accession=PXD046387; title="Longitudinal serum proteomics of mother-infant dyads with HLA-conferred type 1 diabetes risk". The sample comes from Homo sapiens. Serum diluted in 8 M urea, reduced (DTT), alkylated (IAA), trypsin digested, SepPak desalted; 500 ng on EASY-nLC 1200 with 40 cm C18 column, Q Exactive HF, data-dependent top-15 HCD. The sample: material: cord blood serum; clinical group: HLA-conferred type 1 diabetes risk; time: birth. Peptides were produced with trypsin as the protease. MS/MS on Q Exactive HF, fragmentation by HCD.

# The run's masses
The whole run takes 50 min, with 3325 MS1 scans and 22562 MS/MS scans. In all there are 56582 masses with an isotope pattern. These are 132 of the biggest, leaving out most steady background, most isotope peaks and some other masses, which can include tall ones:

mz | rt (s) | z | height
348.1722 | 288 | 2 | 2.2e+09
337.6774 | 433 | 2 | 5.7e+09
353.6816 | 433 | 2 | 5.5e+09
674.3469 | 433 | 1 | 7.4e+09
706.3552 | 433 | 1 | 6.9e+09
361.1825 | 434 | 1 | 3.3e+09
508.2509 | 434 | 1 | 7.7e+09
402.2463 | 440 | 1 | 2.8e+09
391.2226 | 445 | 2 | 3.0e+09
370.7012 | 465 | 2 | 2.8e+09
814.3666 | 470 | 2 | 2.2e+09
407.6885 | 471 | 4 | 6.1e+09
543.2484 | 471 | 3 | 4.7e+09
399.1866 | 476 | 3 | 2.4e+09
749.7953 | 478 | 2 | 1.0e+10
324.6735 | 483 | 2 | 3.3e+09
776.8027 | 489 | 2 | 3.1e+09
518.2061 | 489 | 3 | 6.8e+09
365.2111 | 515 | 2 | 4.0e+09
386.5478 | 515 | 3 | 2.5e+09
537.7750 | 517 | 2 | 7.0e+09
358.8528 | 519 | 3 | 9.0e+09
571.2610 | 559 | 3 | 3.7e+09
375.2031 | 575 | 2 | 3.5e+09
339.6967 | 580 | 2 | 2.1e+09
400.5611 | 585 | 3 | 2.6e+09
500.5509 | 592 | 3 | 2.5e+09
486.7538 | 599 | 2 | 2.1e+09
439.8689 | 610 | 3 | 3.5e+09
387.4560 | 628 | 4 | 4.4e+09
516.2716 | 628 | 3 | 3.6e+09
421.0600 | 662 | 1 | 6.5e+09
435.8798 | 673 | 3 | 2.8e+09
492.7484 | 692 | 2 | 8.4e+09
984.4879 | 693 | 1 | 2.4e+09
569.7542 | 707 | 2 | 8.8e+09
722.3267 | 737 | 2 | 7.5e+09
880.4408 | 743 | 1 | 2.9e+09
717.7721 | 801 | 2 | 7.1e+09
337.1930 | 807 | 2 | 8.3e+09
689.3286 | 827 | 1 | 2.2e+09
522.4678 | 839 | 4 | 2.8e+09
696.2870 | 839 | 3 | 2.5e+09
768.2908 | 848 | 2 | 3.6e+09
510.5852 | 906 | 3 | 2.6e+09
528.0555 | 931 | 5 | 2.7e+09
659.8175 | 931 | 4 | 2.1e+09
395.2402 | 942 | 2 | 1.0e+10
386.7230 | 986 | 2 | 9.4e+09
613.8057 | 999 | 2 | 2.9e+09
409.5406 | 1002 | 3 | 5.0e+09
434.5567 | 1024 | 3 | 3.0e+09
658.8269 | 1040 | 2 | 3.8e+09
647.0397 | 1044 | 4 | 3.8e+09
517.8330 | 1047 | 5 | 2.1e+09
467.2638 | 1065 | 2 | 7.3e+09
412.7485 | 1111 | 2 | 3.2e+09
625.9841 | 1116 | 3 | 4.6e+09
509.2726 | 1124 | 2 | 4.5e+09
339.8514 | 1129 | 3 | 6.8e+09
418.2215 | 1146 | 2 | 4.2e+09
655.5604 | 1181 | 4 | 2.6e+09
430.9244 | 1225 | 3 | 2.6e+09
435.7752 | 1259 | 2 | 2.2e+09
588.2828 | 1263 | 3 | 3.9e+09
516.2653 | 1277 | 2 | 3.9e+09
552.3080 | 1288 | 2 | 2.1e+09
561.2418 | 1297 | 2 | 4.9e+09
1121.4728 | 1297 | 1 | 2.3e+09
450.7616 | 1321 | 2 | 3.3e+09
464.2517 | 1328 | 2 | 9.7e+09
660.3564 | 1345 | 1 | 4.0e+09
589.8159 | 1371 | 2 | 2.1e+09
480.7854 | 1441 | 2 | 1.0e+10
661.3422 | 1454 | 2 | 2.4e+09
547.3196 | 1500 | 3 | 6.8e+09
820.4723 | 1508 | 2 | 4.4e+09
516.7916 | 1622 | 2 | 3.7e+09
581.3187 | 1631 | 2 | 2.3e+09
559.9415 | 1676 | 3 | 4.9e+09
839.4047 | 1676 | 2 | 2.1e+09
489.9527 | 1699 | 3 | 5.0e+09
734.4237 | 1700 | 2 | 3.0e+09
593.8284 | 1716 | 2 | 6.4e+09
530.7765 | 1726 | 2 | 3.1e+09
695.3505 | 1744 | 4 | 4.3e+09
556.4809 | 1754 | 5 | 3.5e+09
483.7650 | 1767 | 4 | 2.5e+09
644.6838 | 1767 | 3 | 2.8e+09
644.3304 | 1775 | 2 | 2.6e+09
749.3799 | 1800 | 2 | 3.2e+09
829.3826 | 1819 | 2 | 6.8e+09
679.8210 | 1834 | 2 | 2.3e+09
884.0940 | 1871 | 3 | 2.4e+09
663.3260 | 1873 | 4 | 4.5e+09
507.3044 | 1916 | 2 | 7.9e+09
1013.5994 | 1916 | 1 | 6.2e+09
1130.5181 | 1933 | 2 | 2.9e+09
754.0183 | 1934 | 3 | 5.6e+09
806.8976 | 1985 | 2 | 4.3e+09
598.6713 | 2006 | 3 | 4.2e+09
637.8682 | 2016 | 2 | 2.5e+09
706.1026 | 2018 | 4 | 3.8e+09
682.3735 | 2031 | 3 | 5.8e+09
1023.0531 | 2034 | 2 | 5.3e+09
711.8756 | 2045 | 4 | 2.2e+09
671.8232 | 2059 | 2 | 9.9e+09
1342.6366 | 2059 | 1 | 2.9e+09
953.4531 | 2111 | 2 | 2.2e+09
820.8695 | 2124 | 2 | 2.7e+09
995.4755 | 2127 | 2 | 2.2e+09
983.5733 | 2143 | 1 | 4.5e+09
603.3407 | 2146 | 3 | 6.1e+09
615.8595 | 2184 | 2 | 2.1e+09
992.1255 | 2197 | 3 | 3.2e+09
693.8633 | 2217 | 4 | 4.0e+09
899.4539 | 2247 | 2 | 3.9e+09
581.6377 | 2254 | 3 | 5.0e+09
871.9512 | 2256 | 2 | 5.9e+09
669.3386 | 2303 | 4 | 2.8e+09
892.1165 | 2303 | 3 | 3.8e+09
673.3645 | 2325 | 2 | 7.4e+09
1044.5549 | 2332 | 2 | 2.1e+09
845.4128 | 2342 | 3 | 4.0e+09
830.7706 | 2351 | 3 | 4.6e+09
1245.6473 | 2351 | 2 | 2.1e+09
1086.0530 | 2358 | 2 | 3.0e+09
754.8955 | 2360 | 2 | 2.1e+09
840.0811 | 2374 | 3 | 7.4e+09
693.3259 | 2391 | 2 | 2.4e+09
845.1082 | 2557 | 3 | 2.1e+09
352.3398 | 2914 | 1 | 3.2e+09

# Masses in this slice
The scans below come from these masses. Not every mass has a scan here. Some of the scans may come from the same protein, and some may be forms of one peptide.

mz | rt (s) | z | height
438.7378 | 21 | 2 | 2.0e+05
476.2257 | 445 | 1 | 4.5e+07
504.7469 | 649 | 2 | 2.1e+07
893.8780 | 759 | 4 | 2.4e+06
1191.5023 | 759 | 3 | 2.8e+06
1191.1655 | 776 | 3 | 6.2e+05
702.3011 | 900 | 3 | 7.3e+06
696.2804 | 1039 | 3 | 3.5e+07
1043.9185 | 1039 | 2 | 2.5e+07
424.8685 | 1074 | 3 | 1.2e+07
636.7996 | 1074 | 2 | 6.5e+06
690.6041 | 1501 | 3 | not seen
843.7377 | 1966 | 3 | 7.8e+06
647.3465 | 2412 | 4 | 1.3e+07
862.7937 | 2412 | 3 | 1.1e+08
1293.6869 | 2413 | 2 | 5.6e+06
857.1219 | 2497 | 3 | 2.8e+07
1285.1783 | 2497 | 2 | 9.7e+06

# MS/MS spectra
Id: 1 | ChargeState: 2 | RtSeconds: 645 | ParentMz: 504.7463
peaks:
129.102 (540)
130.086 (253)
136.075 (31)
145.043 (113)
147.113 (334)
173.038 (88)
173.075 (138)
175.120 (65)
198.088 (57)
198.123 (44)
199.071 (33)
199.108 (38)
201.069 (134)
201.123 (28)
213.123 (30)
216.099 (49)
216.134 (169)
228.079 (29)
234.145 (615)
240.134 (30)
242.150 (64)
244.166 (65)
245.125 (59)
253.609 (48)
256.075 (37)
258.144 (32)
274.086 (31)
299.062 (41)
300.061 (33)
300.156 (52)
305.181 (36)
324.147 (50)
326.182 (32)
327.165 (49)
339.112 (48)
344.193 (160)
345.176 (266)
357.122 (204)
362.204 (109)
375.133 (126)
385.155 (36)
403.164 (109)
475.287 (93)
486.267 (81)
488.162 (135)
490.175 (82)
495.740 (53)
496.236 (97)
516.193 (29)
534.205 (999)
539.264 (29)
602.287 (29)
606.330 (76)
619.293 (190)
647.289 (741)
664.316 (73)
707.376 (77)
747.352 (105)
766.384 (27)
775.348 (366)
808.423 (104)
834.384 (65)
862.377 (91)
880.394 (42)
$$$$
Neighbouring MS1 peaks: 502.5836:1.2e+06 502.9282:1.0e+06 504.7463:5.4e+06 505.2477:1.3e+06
Shortlist: none found

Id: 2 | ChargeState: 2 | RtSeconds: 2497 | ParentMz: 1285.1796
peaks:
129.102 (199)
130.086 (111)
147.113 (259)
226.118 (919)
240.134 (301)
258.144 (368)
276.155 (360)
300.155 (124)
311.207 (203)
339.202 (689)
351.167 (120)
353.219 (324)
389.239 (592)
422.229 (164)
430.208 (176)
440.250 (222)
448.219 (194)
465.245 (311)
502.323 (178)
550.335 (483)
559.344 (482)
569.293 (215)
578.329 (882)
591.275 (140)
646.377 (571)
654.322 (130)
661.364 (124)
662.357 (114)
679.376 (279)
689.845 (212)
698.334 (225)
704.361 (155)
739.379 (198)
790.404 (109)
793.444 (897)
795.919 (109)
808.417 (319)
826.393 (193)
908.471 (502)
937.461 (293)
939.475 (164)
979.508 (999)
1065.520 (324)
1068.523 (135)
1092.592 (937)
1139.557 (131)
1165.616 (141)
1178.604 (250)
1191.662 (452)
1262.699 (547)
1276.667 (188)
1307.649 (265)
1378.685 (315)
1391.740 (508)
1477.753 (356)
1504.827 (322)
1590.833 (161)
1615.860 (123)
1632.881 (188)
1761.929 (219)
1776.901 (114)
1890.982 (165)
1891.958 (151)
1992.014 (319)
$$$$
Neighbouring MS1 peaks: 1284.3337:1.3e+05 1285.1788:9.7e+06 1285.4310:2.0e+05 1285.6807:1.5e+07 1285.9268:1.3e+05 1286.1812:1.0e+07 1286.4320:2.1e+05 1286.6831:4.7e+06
Shortlist:
- (pyro)-QKPQITEEQLEAVIADFSGLLEK (high, 99%)
Source protein: Alpha-fetoprotein (AFP, P02771)
Peak identities:
- y1-H2O, 129.102
- y1-NH3, 130.086
- y1, 147.113
- int(PQ), 226.118
- b2, 240.134
- y2-H2O, 258.144
- y2, 276.155
- int(EAV), 300.155
- int(PQI), 339.202
- y3, 389.239
- int(PQIT), 440.250
- b4-NH3, 448.219
- b4, 465.245
- y4, 502.323
- a5, 550.335
- y5, 559.344
- int(PQITE), 569.293
- b5, 578.329
- y6, 646.377
- b11^2+, 654.322
- b6-H2O, 661.364
- b6, 679.376
- b12^2+, 689.845
- int(PQITEE), 698.334
- b13^2+, 739.379
- b7-H2O, 790.404
- y7, 793.444
- b14^2+, 795.919
- b7, 808.417
- y8, 908.471
- b8, 937.461
- y9, 979.508
- b9, 1065.520
- y10, 1092.592
- y21^2+, 1165.616
- b10, 1178.604
- y11, 1191.662
- y12, 1262.699
- p-NH3^2+, 1276.667
- b11, 1307.649
- b12, 1378.685
- y13, 1391.740
- b13, 1477.753
- y14, 1504.827
- b14, 1590.833
- y15-NH3, 1615.860
- y15, 1632.881
- y16, 1761.929
- b16, 1776.901
- y17, 1890.982
- y18, 1992.014

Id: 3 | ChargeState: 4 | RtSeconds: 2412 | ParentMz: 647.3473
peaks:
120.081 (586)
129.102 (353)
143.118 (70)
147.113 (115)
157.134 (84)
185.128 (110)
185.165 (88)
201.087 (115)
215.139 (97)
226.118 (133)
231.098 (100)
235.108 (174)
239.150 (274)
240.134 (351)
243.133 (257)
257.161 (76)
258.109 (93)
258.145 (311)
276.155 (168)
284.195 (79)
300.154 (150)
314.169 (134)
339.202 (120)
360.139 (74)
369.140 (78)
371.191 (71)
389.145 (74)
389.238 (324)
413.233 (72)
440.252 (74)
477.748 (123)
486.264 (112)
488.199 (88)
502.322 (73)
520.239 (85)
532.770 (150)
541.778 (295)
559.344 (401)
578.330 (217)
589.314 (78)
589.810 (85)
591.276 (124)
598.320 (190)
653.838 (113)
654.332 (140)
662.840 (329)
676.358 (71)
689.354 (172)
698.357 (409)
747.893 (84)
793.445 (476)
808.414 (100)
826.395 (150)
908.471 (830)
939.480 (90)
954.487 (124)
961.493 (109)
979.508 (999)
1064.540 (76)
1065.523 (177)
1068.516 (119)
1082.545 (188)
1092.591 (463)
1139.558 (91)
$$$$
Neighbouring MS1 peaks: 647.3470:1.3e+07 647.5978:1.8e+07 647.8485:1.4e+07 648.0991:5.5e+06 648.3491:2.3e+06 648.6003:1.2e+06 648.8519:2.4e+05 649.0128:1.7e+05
Compared with scan 2, the neutral mass is about 17.02 Da heavier. The peaks in common include that scan's y2, y3, y4, y5, y7, y8, y9 and y10. Moved by the same mass, divided by the ion's charge: scan 2's b8 to 954.487, b9 to 1082.545, b11^2+ to 662.840, b12^2+ to 698.357, b13^2+ to 747.893.
Shortlist:
- QKPQITEEQLEAVIADFSGLLEK (high, 99%)
Source protein: Alpha-fetoprotein (AFP, P02771)
Peak identities:
- b2-H2O^2+, 120.081
- y1-H2O, 129.102
- y1, 147.113
- int(IA-CO), 157.134
- int(IA), 185.128
- int(EA), 201.087
- int(IT), 215.139
- int(PQ), 226.118
- int(TE), 231.098
- int(FS), 235.108
- b2-H2O, 239.150
- b2-NH3, 240.134
- int(LE), 243.133
- b2, 257.161
- int(EQ), 258.109
- y2-H2O, 258.145
- y2, 276.155
- int(AVI), 284.195
- int(EAV), 300.154
- int(LEA), 314.169
- int(PQI), 339.202
- int(TEE), 360.139
- int(EQL), 371.191
- y3, 389.238
- int(PQIT), 440.252
- b8^2+, 477.748
- int(TEEQ), 488.199
- y4, 502.322
- b9-H2O^2+, 532.770
- b9^2+, 541.778
- y5, 559.344
- b5-NH3, 578.330
- b10-H2O^2+, 589.314
- b10-NH3^2+, 589.810
- b10^2+, 598.320
- b11-H2O^2+, 653.838
- b11-NH3^2+, 654.332
- b11^2+, 662.840
- b12-H2O^2+, 689.354
- b12^2+, 698.357
- b13^2+, 747.893
- y7, 793.445
- b7-NH3, 808.414
- y8, 908.471
- b8, 954.487
- y9-H2O, 961.493
- y9, 979.508
- b9-H2O, 1064.540
- b9-NH3, 1065.523
- b9, 1082.545
- y10, 1092.591

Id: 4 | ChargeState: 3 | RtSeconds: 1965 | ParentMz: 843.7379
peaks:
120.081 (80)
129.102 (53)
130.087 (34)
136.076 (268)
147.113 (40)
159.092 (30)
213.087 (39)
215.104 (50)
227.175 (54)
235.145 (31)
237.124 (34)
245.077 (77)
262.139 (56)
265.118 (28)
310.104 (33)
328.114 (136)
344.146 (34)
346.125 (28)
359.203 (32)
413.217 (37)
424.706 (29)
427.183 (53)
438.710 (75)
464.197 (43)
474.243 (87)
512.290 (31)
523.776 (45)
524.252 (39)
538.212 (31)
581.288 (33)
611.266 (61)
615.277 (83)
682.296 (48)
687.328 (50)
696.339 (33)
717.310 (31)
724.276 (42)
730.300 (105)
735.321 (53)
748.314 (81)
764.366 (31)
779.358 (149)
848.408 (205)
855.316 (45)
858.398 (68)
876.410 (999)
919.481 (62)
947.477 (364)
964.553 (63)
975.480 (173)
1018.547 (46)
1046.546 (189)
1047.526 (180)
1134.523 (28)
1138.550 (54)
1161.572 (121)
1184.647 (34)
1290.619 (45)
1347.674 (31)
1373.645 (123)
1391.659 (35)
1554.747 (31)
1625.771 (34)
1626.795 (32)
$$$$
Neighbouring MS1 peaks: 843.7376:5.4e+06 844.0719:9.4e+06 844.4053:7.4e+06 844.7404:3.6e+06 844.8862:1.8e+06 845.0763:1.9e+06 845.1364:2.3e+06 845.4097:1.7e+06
Shortlist:
- RPC(cam)FSSLVVDETYVPPAFSDDK (high, 99%)
Source protein: Alpha-fetoprotein (AFP, P02771)
Peak identities:
- immonium F, 120.081
- y1-H2O, 129.102
- y1-NH3, 130.087
- immonium Y, 136.076
- y1, 147.113
- int(VD), 215.104
- int(TY-CO), 237.124
- int(DE), 245.077
- y2, 262.139
- int(TY), 265.118
- int(DET-H2O), 328.114
- int(VDE), 344.146
- int(DET), 346.125
- int(PPAF), 413.217
- b7^2+, 424.706
- y8^2+, 438.710
- y4, 464.197
- b8^2+, 474.243
- b9^2+, 523.776
- b10^2+, 581.288
- y5, 611.266
- int(PPAFSD), 615.277
- y6, 682.296
- b12-H2O^2+, 687.328
- b12^2+, 696.339
- b6-H2O, 717.310
- b6, 735.321
- y7, 779.358
- b7, 848.408
- y8-H2O, 858.398
- y8, 876.410
- a8, 919.481
- b8, 947.477
- y9, 975.480
- a9, 1018.547
- b9, 1046.546
- b20^2+, 1134.523
- y10, 1138.550
- b10, 1161.572
- b11, 1290.619
- b12-H2O, 1373.645
- b12, 1391.659
- b13, 1554.747

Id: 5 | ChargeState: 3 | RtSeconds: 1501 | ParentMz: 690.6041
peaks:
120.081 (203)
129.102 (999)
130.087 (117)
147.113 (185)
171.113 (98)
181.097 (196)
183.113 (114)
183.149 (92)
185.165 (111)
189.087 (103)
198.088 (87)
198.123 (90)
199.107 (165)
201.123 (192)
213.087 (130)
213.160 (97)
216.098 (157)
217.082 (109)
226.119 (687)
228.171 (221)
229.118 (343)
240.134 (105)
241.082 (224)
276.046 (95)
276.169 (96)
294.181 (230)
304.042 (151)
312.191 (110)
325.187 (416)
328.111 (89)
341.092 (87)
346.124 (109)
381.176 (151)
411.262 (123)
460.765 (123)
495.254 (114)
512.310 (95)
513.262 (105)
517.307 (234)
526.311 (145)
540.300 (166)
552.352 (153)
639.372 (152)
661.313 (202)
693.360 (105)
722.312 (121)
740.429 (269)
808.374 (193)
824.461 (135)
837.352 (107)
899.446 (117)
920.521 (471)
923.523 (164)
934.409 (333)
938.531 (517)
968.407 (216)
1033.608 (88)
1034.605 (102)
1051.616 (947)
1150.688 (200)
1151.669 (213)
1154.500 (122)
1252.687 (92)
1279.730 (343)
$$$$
Shortlist:
- C(pyrocam)C(cam)QGQEQEVC(cam)FAEEGQK (low, 40%)
Source protein: Alpha-fetoprotein (AFP, P02771), if the peptide is right
Peak identities:
- immonium F, 120.081
- y1-H2O, 129.102
- y1-NH3, 130.087
- y1, 147.113
- a2, 276.046
- b2, 304.042
- y6, 661.313
- y7, 808.374
- y8, 968.407

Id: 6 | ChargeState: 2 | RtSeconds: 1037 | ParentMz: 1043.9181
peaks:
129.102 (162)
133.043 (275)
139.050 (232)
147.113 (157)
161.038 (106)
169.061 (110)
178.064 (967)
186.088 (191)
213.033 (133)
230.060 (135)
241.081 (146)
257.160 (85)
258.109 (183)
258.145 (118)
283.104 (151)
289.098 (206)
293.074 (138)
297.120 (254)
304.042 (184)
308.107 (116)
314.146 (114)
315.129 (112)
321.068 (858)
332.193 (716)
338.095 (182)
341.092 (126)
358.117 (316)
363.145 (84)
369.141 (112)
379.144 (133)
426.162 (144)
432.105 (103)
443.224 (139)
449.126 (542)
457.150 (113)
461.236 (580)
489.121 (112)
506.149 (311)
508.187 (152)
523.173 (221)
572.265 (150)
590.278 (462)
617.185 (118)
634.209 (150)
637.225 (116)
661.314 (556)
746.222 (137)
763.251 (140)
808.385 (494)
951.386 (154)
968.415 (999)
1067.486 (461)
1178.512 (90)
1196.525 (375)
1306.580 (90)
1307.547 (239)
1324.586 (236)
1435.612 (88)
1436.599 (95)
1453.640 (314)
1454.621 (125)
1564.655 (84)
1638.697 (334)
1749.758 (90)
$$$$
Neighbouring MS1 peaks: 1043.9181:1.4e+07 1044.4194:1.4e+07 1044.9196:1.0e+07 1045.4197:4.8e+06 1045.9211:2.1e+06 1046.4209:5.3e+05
Shortlist:
- C(cam)C(cam)QGQEQEVC(cam)FAEEGQK (high, 99%)
Source protein: Alpha-fetoprotein (AFP, P02771)
Peak identities:
- y1-H2O, 129.102
- a1, 133.043
- y1, 147.113
- int(QG), 186.088
- y2-H2O, 257.160
- int(QE), 258.109
- y2-NH3, 258.145
- int(C(cam)Q), 289.098
- a2, 293.074
- int(GQE-H2O), 297.120
- int(C(cam)F), 308.107
- int(QGQ), 314.146
- int(GQE), 315.129
- b2, 321.068
- y3, 332.193
- int(C(cam)FA), 379.144
- b3-NH3, 432.105
- y4-H2O, 443.224
- b3, 449.126
- y4, 461.236
- b4-NH3, 489.121
- b4, 506.149
- int(C(cam)FAE), 508.187
- y5-H2O, 572.265
- y5, 590.278
- b5-NH3, 617.185
- b5, 634.209
- y6, 661.314
- b6-NH3, 746.222
- b6, 763.251
- y7, 808.385
- y8-NH3, 951.386
- y8, 968.415
- y9, 1067.486
- y10-H2O, 1178.512
- y10, 1196.525
- y11-H2O, 1306.580
- y11-NH3, 1307.547
- y11, 1324.586
- y12-H2O, 1435.612
- y12-NH3, 1436.599
- y12, 1453.640
- y13-NH3, 1564.655
- y14, 1638.697

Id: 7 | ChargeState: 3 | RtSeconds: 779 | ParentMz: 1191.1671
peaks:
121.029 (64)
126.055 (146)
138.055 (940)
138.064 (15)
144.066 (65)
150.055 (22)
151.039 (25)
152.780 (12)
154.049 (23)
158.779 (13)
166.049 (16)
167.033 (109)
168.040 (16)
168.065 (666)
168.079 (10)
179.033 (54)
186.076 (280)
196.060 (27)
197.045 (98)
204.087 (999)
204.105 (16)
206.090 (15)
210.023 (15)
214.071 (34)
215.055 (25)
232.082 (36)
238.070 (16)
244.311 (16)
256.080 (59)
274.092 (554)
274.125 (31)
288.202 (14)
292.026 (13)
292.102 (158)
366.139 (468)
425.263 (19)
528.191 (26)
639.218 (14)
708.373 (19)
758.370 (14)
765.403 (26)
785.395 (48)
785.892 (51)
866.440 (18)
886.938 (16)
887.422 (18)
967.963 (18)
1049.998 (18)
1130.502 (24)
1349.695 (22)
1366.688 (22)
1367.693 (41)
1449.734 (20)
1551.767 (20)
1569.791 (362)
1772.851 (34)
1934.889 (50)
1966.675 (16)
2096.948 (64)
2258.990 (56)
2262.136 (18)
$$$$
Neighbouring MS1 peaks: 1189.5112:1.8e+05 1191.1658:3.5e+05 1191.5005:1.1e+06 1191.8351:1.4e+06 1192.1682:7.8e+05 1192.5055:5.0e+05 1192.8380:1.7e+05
Shortlist:
- VVN(HexNAc4Hex5NeuAc2)STTGPGEHLR (fairly high, 90%)
Source protein: Thrombospondin-1 (THBS1, P07996)
Peak identities:
- HexNAc fragment, 138.055
- HexNAc fragment, 144.066
- HexNAc-2H2O, 168.065
- HexNAc-H2O, 186.076
- HexNAc, 204.087
- NeuAc-H2O, 274.092
- y2, 288.202
- NeuAc, 292.102
- HexHexNAc, 366.139
- y3, 425.263
- Hex2HexNAc, 528.191
- y6, 708.373
- y7, 765.403
- Y1^2+, 785.395
- Y1^2+ isotope, 785.892
- y8, 866.440
- Y2^2+, 886.938
- Y3^2+, 967.963
- Y0, 1366.688
- Y1, 1569.791
- Y2, 1772.851
- Y3, 1934.889
- Y4, 2096.948
- Y5, 2258.990

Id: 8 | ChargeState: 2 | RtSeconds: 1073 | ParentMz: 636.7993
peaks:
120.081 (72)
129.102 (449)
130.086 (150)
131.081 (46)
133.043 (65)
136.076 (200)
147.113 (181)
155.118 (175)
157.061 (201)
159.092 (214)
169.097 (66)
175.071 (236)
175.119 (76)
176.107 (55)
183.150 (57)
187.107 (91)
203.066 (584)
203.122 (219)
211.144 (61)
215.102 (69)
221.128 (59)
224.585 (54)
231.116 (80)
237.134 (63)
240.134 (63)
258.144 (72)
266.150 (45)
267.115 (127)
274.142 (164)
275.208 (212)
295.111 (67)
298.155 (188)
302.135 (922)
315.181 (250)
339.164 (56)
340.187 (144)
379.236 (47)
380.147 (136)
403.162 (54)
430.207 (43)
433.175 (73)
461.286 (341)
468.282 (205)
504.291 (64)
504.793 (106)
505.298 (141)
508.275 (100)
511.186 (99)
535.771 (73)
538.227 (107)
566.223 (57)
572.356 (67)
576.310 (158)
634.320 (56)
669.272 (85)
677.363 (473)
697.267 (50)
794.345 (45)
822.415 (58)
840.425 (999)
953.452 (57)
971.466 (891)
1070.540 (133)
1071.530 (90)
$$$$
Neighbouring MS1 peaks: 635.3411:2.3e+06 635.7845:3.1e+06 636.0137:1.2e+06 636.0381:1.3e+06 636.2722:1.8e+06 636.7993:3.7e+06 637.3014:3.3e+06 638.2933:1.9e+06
Shortlist:
- SDVMYTDWKK (high, 99%)
Source protein: Alpha-1-acid glycoprotein 2 (ORM2, P19652)
Peak identities:
- y1-H2O, 129.102
- y1-NH3, 130.086
- immonium Y, 136.076
- y1, 147.113
- immonium W, 159.092
- a2, 175.071
- int(DV-CO), 187.107
- b2, 203.066
- int(VM-CO), 203.122
- int(DV), 215.102
- int(VM), 231.116
- int(MY-CO), 267.115
- a3, 274.142
- y2, 275.208
- int(MY), 295.111
- b3, 302.135
- int(WK), 315.181
- int(YTD), 380.147
- int(TDW), 403.162
- int(DWK), 430.207
- b4, 433.175
- y3, 461.286
- int(MYTD), 511.186
- y8^2+, 535.771
- int(YTDW), 566.223
- y4, 576.310
- y5, 677.363
- y6-H2O, 822.415
- y6, 840.425
- y7-H2O, 953.452
- y7, 971.466
- y8, 1070.540

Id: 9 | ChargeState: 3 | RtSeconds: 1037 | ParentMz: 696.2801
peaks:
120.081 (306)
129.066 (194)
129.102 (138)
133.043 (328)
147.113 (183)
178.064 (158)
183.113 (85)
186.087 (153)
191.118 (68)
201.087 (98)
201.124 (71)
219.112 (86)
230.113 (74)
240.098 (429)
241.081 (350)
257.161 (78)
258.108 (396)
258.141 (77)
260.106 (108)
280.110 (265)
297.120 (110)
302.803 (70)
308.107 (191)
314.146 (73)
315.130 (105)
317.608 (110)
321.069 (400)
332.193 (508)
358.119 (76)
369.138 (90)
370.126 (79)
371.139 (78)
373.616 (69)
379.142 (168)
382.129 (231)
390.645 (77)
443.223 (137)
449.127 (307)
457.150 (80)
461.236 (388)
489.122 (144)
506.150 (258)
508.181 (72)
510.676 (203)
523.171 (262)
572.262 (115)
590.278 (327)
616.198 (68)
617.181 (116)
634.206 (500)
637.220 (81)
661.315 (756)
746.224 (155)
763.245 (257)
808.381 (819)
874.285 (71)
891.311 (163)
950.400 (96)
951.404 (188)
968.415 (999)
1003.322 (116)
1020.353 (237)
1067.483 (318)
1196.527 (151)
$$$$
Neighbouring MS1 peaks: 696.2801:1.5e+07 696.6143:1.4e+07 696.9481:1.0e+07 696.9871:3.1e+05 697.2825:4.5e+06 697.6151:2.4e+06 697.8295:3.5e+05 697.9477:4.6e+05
Same neutral mass as scan 6, in a different charge state and at about the same time. Recurring here: that scan's y3, y4, y5, y6, y7, y8, y9 and y10.
Shortlist:
- C(cam)C(cam)QGQEQEVC(cam)FAEEGQK (high, 99%)
Source protein: Alpha-fetoprotein (AFP, P02771)
Peak identities:
- immonium F, 120.081
- y1-H2O, 129.102
- a1, 133.043
- y1, 147.113
- int(QG), 186.087
- int(FA-CO), 191.118
- int(AE), 201.087
- int(FA), 219.112
- int(QE-CO), 230.113
- int(QE-H2O), 240.098
- y2-H2O, 257.161
- int(QE), 258.108
- int(VC(cam)), 260.106
- int(C(cam)F-CO), 280.110
- int(GQE-H2O), 297.120
- int(C(cam)F), 308.107
- int(QGQ), 314.146
- int(GQE), 315.130
- b2, 321.069
- y3, 332.193
- int(C(cam)FA), 379.142
- y4-H2O, 443.223
- b3, 449.127
- y4, 461.236
- b4-NH3, 489.122
- b4, 506.150
- y5-H2O, 572.262
- y5, 590.278
- b5-H2O, 616.198
- b5-NH3, 617.181
- b5, 634.206
- y6, 661.315
- b6-NH3, 746.224
- b6, 763.245
- y7, 808.381
- b7-NH3, 874.285
- b7, 891.311
- y8-H2O, 950.400
- y8, 968.415
- b8-NH3, 1003.322
- b8, 1020.353
- y9, 1067.483
- y10, 1196.527

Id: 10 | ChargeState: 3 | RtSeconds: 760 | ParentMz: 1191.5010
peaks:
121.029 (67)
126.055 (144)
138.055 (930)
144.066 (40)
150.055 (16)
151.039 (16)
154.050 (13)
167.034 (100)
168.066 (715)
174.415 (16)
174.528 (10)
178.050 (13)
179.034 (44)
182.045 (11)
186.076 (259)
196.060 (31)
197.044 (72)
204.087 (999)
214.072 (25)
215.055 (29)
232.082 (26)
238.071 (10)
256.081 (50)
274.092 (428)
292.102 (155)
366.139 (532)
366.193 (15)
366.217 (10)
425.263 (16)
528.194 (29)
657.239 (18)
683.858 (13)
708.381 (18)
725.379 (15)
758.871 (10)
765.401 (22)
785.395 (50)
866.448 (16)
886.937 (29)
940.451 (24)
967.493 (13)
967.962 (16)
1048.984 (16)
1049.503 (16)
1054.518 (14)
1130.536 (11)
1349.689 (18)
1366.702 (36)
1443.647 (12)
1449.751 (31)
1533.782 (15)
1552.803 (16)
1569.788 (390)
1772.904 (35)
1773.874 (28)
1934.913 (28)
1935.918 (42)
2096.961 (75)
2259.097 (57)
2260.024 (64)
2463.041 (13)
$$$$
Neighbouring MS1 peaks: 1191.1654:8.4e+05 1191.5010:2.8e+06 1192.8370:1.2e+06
Shortlist:
- VVN(HexNAc4Hex5NeuAc2)STTGPGEHLR as its M+1 isotope (fairly high, 90%)
Source protein: Thrombospondin-1 (THBS1, P07996)
Peak identities:
- HexNAc fragment, 138.055
- HexNAc fragment, 144.066
- HexNAc-2H2O, 168.066
- HexNAc-H2O, 186.076
- HexNAc, 204.087
- NeuAc-H2O, 274.092
- NeuAc, 292.102
- HexHexNAc, 366.139
- y3, 425.263
- Hex2HexNAc, 528.194
- HexHexNAcNeuAc, 657.239
- Y0^2+, 683.858
- y6, 708.381
- y7, 765.401
- Y1^2+, 785.395
- y8, 866.448
- Y2^2+, 886.937
- y9, 967.493
- Y3^2+, 967.962
- Y4^2+, 1048.984
- y10, 1054.518
- Y0, 1366.702
- Y1, 1569.788
- Y3, 1934.913
- Y3 isotope, 1935.918
- Y4, 2096.961

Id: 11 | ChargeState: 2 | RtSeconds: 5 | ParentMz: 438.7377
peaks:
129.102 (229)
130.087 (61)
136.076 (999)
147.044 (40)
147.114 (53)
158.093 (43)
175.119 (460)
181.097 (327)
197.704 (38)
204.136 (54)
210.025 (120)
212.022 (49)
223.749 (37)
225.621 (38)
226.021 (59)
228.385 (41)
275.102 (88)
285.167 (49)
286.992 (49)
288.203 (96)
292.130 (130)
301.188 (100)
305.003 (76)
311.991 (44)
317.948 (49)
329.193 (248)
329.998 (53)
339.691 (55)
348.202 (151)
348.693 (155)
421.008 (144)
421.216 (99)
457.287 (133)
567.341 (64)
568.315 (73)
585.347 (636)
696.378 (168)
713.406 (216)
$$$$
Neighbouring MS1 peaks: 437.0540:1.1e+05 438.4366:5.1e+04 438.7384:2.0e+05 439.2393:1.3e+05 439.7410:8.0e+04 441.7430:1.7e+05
Shortlist:
- YQQRPGK (high, 99%)
Source protein: Immunoglobulin lambda variable 9-49 (IGLV9-49, A0A0B4J1Y8)
Peak identities:
- y1-H2O, 129.102
- y1-NH3, 130.087
- immonium Y, 136.076
- y1, 147.114
- y2, 204.136
- b2-NH3, 275.102
- int(QR), 285.167
- b2, 292.130
- y3, 301.188
- y6-NH3^2+, 348.693
- y4, 457.287
- y5-NH3, 568.315
- y5, 585.347
- y6-NH3, 696.378
- y6, 713.406

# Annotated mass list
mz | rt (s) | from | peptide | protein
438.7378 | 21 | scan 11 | YQQRPGK | IGLV9-49
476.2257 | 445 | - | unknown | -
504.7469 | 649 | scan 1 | unknown | -
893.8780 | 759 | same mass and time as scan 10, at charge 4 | VVN(HexNAc4Hex5NeuAc2)STTGPGEHLR as its M+1 isotope | THBS1
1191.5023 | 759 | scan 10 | VVN(HexNAc4Hex5NeuAc2)STTGPGEHLR as its M+1 isotope | THBS1
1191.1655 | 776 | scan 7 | VVN(HexNAc4Hex5NeuAc2)STTGPGEHLR | THBS1
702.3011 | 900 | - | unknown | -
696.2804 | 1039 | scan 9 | C(cam)C(cam)QGQEQEVC(cam)FAEEGQK | AFP
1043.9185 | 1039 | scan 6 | C(cam)C(cam)QGQEQEVC(cam)FAEEGQK | AFP
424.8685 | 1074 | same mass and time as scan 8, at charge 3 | SDVMYTDWKK | ORM2
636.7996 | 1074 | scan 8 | SDVMYTDWKK | ORM2
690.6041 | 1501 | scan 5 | C(pyrocam)C(cam)QGQEQEVC(cam)FAEEGQK (only a guess) | AFP, if the peptide is right
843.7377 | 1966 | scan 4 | RPC(cam)FSSLVVDETYVPPAFSDDK | AFP
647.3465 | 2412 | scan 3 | QKPQITEEQLEAVIADFSGLLEK | AFP
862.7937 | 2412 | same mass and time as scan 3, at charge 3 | QKPQITEEQLEAVIADFSGLLEK | AFP
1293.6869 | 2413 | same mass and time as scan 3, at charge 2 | QKPQITEEQLEAVIADFSGLLEK | AFP
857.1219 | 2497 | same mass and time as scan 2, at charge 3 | (pyro)-QKPQITEEQLEAVIADFSGLLEK | AFP
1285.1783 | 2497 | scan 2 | (pyro)-QKPQITEEQLEAVIADFSGLLEK | AFP

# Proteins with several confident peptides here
- Scans 2, 3, 4, 6 and 9: 3 peptides of Alpha-fetoprotein (AFP, P02771). These scans cover residues 509-530 and 559-598 of its 609 residues. Scan 5 may belong here too.